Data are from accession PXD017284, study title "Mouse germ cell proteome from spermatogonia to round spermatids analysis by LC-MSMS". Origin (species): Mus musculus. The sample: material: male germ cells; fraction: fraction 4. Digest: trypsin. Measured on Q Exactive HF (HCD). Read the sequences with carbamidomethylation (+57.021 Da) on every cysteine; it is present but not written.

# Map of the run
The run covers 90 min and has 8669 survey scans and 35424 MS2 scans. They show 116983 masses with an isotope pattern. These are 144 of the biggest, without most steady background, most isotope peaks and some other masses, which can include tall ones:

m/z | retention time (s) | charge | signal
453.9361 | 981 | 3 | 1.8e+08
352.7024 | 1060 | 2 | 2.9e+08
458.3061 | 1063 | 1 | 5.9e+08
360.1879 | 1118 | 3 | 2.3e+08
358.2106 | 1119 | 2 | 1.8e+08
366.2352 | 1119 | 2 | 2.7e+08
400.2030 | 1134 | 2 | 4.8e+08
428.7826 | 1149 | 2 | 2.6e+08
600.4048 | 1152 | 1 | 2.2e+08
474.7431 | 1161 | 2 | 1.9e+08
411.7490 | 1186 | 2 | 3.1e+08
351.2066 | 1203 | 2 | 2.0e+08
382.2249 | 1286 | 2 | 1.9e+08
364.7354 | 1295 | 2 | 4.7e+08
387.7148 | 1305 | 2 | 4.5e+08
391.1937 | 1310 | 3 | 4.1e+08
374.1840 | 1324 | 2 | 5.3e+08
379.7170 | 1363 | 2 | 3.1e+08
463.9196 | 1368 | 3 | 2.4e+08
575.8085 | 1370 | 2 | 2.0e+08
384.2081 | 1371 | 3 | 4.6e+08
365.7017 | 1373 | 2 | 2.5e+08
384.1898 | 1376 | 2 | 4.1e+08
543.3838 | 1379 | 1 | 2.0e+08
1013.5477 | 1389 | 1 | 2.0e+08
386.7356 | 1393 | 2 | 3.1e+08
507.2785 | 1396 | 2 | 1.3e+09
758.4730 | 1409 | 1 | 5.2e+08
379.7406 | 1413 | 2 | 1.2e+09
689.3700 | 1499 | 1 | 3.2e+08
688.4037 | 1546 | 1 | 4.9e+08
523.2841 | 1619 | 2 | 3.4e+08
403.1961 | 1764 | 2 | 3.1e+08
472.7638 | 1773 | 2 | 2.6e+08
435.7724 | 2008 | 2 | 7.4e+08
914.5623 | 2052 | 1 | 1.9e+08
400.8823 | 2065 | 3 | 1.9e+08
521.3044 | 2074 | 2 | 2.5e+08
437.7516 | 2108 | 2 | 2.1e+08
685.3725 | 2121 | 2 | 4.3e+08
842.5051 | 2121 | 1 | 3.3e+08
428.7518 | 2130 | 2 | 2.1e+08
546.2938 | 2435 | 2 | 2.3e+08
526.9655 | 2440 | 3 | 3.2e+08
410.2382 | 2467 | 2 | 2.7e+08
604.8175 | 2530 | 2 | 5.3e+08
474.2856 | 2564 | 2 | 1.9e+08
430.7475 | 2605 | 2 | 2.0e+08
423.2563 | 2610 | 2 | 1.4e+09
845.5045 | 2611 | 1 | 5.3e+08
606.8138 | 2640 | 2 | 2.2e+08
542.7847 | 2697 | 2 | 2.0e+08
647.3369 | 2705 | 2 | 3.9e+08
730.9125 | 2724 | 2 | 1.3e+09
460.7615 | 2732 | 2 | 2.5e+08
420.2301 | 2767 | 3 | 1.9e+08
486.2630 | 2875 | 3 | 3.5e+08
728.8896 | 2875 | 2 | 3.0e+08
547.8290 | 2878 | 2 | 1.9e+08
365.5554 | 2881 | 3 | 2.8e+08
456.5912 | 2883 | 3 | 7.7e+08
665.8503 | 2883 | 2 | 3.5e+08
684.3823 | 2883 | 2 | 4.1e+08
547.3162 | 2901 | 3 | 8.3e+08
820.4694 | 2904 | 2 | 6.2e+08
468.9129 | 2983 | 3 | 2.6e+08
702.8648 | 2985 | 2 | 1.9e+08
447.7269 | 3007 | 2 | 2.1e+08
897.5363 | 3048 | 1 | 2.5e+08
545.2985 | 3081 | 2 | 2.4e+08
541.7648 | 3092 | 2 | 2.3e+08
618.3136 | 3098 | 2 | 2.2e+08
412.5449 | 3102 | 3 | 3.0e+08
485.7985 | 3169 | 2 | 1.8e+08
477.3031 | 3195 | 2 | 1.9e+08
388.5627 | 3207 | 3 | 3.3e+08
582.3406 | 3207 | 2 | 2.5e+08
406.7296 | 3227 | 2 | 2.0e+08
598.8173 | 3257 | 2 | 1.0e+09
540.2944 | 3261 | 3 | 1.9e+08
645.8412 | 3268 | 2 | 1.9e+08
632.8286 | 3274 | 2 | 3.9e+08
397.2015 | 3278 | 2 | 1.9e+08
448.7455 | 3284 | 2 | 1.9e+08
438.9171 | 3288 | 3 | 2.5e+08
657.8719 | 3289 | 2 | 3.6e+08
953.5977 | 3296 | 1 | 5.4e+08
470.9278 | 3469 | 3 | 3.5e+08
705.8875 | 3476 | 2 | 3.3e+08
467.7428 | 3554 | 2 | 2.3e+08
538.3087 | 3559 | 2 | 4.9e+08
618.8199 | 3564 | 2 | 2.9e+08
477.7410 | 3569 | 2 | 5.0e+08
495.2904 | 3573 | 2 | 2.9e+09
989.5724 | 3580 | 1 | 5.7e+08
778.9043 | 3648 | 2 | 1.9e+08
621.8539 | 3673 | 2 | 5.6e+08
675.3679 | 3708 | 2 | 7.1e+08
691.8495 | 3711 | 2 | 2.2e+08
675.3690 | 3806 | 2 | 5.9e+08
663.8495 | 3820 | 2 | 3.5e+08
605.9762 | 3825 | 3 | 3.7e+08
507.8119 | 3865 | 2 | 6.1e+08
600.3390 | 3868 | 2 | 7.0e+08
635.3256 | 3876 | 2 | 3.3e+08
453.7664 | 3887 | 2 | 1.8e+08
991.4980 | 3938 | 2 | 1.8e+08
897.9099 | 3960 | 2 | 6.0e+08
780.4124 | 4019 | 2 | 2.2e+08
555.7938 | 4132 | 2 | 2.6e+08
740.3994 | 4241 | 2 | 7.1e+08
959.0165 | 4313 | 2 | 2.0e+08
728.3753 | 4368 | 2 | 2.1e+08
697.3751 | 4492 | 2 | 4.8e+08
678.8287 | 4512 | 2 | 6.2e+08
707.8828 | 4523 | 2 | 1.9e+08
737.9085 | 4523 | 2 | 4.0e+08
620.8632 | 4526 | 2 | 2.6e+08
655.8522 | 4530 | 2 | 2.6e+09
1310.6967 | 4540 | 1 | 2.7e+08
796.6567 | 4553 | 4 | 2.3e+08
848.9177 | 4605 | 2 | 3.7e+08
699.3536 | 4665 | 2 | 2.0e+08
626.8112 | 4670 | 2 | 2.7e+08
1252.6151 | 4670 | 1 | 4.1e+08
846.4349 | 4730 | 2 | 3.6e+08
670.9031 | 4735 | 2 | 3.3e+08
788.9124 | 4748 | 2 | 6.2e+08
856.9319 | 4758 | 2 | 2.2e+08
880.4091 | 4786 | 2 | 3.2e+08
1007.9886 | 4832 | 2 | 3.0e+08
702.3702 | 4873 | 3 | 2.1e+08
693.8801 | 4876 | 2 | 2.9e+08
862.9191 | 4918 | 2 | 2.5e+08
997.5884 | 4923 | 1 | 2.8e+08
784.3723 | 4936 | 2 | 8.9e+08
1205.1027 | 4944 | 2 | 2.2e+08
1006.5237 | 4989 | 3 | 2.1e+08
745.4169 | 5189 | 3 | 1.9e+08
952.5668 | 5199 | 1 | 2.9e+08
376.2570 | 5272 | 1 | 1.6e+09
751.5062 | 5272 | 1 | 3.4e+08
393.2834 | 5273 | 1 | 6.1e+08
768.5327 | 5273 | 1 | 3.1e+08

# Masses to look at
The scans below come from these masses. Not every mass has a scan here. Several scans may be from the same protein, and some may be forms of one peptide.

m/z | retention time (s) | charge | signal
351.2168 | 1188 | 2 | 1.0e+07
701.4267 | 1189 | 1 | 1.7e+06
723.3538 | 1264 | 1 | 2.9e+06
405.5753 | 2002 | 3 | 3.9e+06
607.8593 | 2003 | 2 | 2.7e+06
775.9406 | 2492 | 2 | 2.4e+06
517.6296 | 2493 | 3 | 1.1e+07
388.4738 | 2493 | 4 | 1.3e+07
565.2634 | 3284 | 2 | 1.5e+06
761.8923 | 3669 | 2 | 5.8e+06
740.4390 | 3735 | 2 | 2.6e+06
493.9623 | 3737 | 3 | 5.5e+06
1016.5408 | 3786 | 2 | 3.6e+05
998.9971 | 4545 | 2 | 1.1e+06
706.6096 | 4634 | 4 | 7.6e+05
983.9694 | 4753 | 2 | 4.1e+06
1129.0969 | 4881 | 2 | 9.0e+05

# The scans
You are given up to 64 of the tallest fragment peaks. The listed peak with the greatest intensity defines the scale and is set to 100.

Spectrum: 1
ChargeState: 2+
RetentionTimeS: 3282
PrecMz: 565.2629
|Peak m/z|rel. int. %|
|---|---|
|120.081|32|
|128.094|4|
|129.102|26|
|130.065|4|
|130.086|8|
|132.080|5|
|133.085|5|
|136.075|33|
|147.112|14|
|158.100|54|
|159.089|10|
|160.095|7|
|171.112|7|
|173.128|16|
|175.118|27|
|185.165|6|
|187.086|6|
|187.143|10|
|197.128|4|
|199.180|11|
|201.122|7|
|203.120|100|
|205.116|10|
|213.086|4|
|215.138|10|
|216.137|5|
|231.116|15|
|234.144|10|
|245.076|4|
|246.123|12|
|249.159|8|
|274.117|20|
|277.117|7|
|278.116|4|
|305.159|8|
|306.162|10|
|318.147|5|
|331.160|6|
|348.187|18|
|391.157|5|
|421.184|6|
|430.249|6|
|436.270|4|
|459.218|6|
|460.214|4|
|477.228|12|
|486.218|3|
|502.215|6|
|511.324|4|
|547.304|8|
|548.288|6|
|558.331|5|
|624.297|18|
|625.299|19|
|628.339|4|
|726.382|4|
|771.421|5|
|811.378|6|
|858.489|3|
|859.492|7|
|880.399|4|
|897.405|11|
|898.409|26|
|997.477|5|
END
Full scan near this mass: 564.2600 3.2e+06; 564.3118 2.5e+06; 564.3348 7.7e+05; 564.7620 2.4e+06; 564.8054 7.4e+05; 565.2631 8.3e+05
Assigned peaks: imm F (120.081); y1-18 (129.102); y1-17 (130.086); y1 (147.112); imm W (159.089); a2 (203.120); y2-18 (216.137); b2 (231.116); y2 (234.144); b3 (318.147); y3-17 (331.160); y3 (348.187); int FEN (391.157); int SWF (421.184); y4-18 (459.218); y4 (477.228); b4-18 (486.218); y5 (624.297); y5+i (625.299); y7 (897.405); y7+i (898.409)
Candidate: MVSWFENSK as its M+2 isotope (secure, 99%)

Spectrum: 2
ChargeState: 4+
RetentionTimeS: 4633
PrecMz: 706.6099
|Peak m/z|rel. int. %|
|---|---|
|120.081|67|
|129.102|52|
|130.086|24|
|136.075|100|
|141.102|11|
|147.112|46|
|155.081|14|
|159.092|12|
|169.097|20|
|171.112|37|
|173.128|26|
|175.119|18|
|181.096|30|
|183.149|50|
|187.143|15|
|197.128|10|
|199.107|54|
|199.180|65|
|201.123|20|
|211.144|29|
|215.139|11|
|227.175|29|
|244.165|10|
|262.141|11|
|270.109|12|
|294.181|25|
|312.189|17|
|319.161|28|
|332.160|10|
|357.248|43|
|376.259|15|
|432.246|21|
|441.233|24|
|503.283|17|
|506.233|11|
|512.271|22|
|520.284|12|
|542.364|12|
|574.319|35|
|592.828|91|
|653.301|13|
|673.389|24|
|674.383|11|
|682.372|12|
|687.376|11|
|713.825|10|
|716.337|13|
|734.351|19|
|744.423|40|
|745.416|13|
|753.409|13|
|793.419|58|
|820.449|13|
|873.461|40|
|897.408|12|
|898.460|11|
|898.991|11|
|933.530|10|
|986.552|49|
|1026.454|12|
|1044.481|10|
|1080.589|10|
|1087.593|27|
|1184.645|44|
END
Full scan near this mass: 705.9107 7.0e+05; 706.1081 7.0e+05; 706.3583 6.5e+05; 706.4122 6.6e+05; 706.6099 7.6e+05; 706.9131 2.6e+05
Assigned peaks: imm F (120.081); y1-18 (129.102); y1-17 (130.086); imm Y (136.075); y1 (147.112); b2 (155.081); int PDG (270.109); int PAY (332.160); y3 (357.248); int PDGVH (506.233); y5 (542.364); int PDGVHF (653.301); y12^2 (687.376); b7-18 (716.337); b7 (734.351); y14^2 (793.419); y7 (820.449); b8 (897.408); y8 (933.530); b9 (1026.454); y9 (1080.589)
Candidate: GPYFTPAYEPLPDGVHFLYDGKPLK as its M+2 isotope (secure, 99%)

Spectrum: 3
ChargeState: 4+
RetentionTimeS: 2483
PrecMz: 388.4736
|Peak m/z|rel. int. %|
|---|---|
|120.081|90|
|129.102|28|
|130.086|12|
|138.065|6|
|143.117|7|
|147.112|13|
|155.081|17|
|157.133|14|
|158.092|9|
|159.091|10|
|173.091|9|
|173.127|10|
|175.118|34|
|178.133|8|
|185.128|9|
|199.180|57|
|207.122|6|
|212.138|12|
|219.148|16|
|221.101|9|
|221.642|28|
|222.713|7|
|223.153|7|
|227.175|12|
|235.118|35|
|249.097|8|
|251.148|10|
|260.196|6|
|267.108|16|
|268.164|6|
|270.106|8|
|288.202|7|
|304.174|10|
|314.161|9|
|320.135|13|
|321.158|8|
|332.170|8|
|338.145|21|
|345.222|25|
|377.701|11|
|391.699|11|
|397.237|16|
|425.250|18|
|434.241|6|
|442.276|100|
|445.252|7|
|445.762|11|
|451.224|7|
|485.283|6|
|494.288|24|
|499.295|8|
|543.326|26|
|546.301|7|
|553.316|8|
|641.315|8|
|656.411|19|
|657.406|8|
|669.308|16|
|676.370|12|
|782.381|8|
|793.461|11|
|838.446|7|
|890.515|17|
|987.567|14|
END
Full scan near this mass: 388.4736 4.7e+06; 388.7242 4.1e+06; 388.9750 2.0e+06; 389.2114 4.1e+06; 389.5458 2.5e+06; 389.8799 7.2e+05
Assigned peaks: int PG (155.081); int LA-28 (157.133); y1-17 (158.092); y1 (175.118); int LA (185.128); a2 (199.180); int HP-28 (207.122); y4^2 (221.642); int HL-28 (223.153); b2 (227.175); int HP (235.118); int EH-18 (249.097); int HL (251.148); int EH (267.108); int PGI (268.164); y2 (288.202); int AEH-18 (320.135); int HPP (332.170); int AEH (338.145); y3 (345.222); y7^2 (397.237); y4-17 (425.250); y4 (442.276); int PPHL (445.252); y8^2 (445.762); y9-18^2 (485.283); y9^2 (494.288); y5 (543.326); b5-18 (546.301); y6 (656.411); y7 (793.461); y8 (890.515); y9 (987.567)
Candidate: LLAEHPPHLTPGIR (secure, 99%)

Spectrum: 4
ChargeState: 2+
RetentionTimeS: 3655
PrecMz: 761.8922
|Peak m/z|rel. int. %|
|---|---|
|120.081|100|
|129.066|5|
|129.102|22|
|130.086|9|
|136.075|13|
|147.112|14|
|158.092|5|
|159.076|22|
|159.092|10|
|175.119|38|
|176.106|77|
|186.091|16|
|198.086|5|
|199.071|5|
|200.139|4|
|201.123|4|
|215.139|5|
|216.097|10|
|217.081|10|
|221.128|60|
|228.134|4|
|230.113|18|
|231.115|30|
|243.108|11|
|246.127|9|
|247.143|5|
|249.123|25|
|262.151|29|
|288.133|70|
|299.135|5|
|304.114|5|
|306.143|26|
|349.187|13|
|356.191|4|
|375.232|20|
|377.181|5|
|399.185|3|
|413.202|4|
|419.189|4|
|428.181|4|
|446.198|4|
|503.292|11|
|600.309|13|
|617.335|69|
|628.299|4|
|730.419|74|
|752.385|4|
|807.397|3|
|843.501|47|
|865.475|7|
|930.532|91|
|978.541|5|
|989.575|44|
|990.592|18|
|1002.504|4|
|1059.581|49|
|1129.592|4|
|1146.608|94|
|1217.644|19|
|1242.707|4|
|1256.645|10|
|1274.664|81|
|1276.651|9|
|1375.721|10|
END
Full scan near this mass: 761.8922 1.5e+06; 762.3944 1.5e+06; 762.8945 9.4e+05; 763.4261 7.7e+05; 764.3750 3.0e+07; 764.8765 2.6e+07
Assigned peaks: imm F (120.081); int GA (129.066); y1-17 (158.092); int TG (159.076); y1 (175.119); int GAS-18 (198.086); int SE-18 (199.071); int IN-28 (200.139); int SL (201.123); int GAS (216.097); int SE (217.081); a2 (221.128); int IN (228.134); int TGA (230.113); b2-18 (231.115); int NQ (243.108); b2 (249.123); y2 (262.151); b3-18 (288.133); int SES (304.114); b3 (306.143); a4 (349.187); int INQ (356.191); y3 (375.232); b4 (377.181); b5-18 (446.198); y4 (503.292); y5-17 (600.309); y5 (617.335); y6 (730.419); y7 (843.501); y8 (930.532); y9 (1059.581); y10-17 (1129.592); y10 (1146.608); y11 (1217.644); y12-18 (1256.645); y12 (1274.664); y13 (1375.721)
Candidate: FTGASESLINQISR (secure, 99%)

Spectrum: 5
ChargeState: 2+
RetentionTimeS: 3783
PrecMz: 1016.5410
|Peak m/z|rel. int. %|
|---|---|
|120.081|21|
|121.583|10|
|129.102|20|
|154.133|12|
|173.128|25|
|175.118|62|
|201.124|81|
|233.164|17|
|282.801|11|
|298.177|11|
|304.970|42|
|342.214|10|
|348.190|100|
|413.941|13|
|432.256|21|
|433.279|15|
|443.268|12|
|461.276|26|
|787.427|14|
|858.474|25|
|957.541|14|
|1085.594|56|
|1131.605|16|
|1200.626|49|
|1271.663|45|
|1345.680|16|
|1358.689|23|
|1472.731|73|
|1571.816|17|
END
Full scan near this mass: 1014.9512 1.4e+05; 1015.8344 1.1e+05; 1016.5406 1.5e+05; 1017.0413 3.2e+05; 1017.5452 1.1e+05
Assigned peaks: imm F (120.081); a2 (173.128); y1 (175.118); b2 (201.124); b3 (348.190); y4 (432.256); a4 (433.279); b4-18 (443.268); b4 (461.276); y7 (787.427); y8 (858.474); y9 (957.541); y10 (1085.594); y11 (1200.626); y12 (1271.663); y13 (1358.689); y14 (1472.731); y15 (1571.816)
Candidate: TVFLVNSAN[Deamidated]QVAQQVSAVR (secure, 99%)

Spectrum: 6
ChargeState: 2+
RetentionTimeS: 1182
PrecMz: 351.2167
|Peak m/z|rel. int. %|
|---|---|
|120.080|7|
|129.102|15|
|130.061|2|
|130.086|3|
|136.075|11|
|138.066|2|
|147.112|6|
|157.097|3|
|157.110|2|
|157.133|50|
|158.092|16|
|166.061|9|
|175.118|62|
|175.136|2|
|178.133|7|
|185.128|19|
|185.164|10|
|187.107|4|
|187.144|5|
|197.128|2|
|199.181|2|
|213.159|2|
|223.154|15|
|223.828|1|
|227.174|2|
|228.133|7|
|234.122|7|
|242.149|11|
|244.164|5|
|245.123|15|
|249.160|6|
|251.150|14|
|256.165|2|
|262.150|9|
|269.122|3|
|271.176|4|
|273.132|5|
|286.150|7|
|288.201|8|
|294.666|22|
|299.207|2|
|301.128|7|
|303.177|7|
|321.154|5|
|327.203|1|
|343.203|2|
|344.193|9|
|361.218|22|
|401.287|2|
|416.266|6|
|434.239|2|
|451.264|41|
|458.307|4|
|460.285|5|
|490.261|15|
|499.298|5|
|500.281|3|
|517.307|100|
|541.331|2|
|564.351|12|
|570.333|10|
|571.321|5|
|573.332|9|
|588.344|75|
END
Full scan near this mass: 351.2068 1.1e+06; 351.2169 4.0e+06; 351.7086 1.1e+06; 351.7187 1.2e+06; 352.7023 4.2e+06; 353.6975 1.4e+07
Assigned peaks: int GV-28 (129.102); int GV (157.097); a2 (157.133); y1-17 (158.092); y1 (175.118); b2 (185.128); int VS (187.107); int AGV (228.133); b3 (242.149); y2-17 (245.123); int GVV (256.165); y2 (262.150); int AGVV (327.203); y3-18 (343.203); y3-17 (344.193); y3 (361.218); y4 (460.285); y5-18 (499.298); y5-17 (500.281); y5 (517.307); y6-18 (570.333); y6-17 (571.321); y6 (588.344)
Candidate: LAGVVSR (secure, 99%)

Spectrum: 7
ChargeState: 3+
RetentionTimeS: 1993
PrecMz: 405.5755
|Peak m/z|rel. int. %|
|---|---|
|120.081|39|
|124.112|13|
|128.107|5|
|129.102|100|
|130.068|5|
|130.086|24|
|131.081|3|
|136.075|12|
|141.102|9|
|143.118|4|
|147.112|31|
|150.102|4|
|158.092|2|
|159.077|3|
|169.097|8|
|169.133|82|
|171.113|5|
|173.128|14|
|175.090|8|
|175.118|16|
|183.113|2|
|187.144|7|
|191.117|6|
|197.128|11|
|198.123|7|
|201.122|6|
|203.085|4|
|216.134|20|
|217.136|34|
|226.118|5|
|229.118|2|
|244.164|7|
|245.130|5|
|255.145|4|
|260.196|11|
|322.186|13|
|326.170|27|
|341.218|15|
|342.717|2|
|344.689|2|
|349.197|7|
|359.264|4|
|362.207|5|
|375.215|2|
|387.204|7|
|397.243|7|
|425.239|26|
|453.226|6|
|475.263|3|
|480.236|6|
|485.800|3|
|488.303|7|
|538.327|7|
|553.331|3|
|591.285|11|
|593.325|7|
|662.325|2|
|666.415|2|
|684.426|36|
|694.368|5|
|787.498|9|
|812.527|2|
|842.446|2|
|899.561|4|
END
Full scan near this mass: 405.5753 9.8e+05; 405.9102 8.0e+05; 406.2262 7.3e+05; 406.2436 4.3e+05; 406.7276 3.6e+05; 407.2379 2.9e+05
Assigned peaks: y1-18 (129.102); y1-17 (130.086); y1 (147.112); a2 (217.136); b2 (245.130); y2 (260.196); int PVE (326.170); y6^2 (342.717); y3 (359.264); int PVEV (425.239); y9^2 (485.800); y4 (488.303); y6-18 (666.415); y6 (684.426); y7 (812.527); y8 (899.561)
Candidate: LMASKPVEVIK (secure, 99%)

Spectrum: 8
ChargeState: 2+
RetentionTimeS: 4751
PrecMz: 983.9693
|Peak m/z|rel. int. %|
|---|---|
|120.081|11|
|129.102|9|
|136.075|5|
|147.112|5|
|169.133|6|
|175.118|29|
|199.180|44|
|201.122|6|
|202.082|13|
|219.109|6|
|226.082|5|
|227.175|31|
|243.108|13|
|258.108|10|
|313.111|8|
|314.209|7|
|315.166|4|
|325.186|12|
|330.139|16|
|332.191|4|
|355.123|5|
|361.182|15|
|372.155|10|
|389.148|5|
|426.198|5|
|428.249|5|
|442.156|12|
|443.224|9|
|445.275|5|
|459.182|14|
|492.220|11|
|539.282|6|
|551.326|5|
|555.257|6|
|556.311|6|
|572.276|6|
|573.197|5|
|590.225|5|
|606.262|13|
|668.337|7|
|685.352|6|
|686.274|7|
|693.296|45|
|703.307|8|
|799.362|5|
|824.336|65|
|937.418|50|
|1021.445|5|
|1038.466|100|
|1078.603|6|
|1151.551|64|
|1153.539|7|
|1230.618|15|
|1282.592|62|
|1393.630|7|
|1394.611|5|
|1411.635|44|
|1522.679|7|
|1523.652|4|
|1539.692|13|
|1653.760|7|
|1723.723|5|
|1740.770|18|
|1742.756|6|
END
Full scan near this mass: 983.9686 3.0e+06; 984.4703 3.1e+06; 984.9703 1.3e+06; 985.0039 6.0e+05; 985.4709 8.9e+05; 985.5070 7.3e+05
Assigned peaks: y1 (175.118); a2 (199.180); int LS (201.122); int SN (202.082); b2 (227.175); int NQ (243.108); int QE (258.108); b3 (314.209); int LSN (315.166); int SNQ (330.139); y3 (361.182); int QEM (389.148); b4 (428.249); int LSNQ (443.224); int SNQE (459.182); y4 (492.220); b5-17 (539.282); b5 (556.311); y5 (606.262); b6 (685.352); y6 (693.296); b7-17 (799.362); y7 (824.336); y8 (937.418); y9-17 (1021.445); y9 (1038.466); y10 (1151.551); y11 (1282.592); y12-18 (1393.630); y12-17 (1394.611); y12 (1411.635); y13-17 (1522.679); y13 (1539.692); y15 (1740.770)
Candidate: ILSNQEMLTLMSNMGER (secure, 99%)

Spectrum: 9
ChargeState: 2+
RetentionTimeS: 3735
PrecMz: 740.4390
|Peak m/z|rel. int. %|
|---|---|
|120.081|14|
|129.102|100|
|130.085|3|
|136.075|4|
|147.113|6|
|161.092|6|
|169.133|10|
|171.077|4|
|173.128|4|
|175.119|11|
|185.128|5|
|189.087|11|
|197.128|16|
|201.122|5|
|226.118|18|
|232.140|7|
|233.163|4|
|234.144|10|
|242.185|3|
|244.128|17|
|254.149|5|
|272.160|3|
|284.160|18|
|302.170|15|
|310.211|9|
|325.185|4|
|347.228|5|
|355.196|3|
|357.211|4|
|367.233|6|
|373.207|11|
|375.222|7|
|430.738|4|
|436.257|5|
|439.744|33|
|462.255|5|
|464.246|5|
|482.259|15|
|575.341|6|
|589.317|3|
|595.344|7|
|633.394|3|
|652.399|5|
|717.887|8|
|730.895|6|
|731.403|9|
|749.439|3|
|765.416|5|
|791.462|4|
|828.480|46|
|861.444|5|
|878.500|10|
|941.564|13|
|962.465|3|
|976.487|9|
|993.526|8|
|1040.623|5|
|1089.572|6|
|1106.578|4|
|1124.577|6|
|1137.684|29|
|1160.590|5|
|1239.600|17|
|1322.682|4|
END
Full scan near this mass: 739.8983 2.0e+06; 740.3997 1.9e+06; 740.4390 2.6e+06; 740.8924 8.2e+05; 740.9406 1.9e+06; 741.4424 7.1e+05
Assigned peaks: y1-18 (129.102); y1-17 (130.085); y1 (147.113); y2 (234.144); int PGV (254.149); int PVL (310.211); b3-18 (325.185); y3 (347.228); y7-18^2 (357.211); int VLPG (367.233); y4 (462.255); int PGVLD (482.259); y5 (575.341); int PGVLDI (595.344); y12^2 (633.394); b6 (652.399); y8 (828.480); y9 (941.564); y10 (1040.623); y11 (1137.684)
Candidate: VDKPVLPGVLDISK (secure, 99%)

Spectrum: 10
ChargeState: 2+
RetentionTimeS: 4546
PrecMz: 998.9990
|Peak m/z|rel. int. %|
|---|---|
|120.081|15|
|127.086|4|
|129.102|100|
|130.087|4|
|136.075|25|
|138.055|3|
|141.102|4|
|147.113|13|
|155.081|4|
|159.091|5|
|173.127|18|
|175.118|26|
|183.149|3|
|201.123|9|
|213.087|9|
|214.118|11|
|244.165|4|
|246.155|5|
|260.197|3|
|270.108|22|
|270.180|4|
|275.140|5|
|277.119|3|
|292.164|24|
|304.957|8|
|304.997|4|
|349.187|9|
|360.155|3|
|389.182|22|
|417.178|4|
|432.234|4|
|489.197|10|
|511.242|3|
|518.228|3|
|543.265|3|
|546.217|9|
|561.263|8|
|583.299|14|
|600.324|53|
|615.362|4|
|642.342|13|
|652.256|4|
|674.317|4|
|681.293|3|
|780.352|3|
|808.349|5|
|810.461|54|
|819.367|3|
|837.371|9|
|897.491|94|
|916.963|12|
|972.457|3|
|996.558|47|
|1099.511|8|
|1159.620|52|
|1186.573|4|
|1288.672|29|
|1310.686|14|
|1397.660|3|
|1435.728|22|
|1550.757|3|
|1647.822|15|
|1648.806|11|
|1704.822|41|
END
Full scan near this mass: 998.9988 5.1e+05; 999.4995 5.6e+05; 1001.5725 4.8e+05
Assigned peaks: imm F (120.081); int GP-28 (127.086); imm Y (136.075); int GP (155.081); imm W (159.091); y1 (175.118); int PD (213.087); y2 (246.155); int GPD (270.108); b2-17 (275.140); int FE (277.119); b2 (292.164); b3 (349.187); int PDF (360.155); int GPDF (417.178); y3 (432.234); int PDFE (489.197); b5 (561.263); y5-17 (583.299); y5 (600.324); int PDFEY (652.256); y7 (810.461); b7-18 (819.367); b7 (837.371); y8 (897.491); y16^2 (916.963); y9 (996.558); b9 (1099.511); y10 (1159.620); y11 (1288.672); y12 (1435.728); y13 (1550.757); y14 (1647.822); y15 (1704.822)
Candidate: YKGPDFEYVSPIPAWAR as its M+1 isotope (secure, 99%)

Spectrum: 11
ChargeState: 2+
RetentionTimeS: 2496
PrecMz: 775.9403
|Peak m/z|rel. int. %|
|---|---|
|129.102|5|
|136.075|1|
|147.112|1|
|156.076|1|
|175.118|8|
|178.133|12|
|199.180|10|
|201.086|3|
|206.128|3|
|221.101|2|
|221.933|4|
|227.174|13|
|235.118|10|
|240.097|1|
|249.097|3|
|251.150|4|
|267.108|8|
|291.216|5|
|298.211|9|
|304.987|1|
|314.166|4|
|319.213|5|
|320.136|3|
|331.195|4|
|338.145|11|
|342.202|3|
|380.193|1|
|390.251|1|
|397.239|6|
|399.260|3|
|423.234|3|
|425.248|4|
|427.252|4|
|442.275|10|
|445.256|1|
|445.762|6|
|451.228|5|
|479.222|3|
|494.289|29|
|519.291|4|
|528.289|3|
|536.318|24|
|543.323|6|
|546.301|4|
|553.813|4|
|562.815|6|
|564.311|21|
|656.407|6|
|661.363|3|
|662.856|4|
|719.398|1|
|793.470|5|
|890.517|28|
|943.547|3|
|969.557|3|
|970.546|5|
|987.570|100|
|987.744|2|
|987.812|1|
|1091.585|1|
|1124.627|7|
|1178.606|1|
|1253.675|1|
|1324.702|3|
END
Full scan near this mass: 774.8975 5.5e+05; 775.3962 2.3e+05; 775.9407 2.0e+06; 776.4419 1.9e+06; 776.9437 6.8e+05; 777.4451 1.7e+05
Same neutral mass as scan 3, in a different charge state and at about the same time. Recurring here: that scan's y5, y6, y7, y7^2, y8, y8^2, y9 and y9^2.
Assigned peaks: y1 (175.118); a2 (199.180); int AE (201.086); b2 (227.174); int HP (235.118); int EH-18 (249.097); int HL (251.150); int EH (267.108); b3 (298.211); int AEH-18 (320.136); int AEH (338.145); y7^2 (397.239); a4 (399.260); y4-17 (425.248); b4 (427.252); y4 (442.275); int PPHL (445.256); y8^2 (445.762); int LAEH (451.228); y9^2 (494.289); a5 (536.318); y5 (543.323); b5-18 (546.301); y10-18^2 (553.813); y10^2 (562.815); b5 (564.311); y6 (656.407); b6 (661.363); y12^2 (662.856); y13^2 (719.398); y7 (793.470); y8 (890.517); y9-18 (969.557); y9-17 (970.546); y9 (987.570); b10-18 (1091.585); y10 (1124.627); y11 (1253.675); y12 (1324.702)
Candidate: LLAEHPPHLTPGIR (secure, 99%)

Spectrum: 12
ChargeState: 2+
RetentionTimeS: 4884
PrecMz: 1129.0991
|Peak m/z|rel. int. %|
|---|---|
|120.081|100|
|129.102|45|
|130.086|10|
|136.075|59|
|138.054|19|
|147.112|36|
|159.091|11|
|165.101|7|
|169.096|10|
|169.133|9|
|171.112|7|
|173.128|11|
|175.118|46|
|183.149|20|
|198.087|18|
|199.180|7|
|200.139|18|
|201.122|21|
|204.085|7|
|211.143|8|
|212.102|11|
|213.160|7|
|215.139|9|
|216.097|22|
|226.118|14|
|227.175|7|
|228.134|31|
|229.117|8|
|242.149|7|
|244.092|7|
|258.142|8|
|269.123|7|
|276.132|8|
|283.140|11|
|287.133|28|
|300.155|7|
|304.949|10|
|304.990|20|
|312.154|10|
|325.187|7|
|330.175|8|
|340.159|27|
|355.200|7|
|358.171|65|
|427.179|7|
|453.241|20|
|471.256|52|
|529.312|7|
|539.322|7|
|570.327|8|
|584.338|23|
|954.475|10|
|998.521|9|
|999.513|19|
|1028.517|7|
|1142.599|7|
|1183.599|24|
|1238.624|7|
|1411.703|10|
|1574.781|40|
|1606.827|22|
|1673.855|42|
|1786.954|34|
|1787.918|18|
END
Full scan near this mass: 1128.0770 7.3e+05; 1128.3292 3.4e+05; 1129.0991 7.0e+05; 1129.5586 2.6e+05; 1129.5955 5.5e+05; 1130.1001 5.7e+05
Assigned peaks: imm F (120.081); y1-18 (129.102); y1-17 (130.086); imm Y (136.075); y1 (147.112); b3-18 (198.087); int II-28 (199.180); int DI-28 (201.122); int IV (213.160); int IT (215.139); b3 (216.097); int II (227.175); int DI (229.117); int KE (258.142); b4-18 (269.123); b4 (287.133); a5 (330.175); b5-18 (340.159); b5 (358.171); b6-18 (453.241); b6 (471.256); b7 (584.338); y8 (954.475); b19^2 (999.513); y13 (1574.781); y14 (1673.855); y15 (1786.954)
Candidate: GSAAAIIVYDITKEETFSTLK (secure, 99%)

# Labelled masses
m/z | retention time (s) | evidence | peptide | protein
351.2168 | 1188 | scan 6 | LAGVVSR | Plekhg5
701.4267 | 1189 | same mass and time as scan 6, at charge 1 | LAGVVSR | Plekhg5
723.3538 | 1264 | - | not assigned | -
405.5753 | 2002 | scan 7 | LMASKPVEVIK | Ints4
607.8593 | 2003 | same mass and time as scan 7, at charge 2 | LMASKPVEVIK | Ints4
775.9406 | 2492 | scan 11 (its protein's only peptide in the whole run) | LLAEHPPHLTPGIR | Psph (rests on one peptide)
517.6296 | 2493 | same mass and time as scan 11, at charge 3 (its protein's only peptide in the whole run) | LLAEHPPHLTPGIR | Psph (rests on one peptide)
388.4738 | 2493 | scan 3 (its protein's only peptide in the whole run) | LLAEHPPHLTPGIR | Psph (rests on one peptide)
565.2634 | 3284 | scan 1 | MVSWFENSK as its M+2 isotope | Sycp2
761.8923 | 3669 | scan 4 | FTGASESLINQISR | Sycp2
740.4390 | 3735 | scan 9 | VDKPVLPGVLDISK | Sycp2
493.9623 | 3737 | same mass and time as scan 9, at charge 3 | VDKPVLPGVLDISK | Sycp2
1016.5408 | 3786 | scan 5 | TVFLVNSAN[Deamidated]QVAQQVSAVR | Dicer1
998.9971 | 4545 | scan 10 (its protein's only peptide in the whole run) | YKGPDFEYVSPIPAWAR as its M+1 isotope | Rpusd2 (rests on one peptide)
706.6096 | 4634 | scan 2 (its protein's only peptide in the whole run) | GPYFTPAYEPLPDGVHFLYDGKPLK as its M+2 isotope | Top1mt (rests on one peptide)
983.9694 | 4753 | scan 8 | ILSNQEMLTLMSNMGER | Sycp2
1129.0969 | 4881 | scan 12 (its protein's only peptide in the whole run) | GSAAAIIVYDITKEETFSTLK | Rab22a (rests on one peptide)

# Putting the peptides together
- Scans 1, 4, 8 and 9: 4 peptides of Synaptonemal complex protein 2 (Sycp2, Q9CUU3). These scans cover residues 100-108, 190-206, 584-597 and 780-793 of its 1500 residues.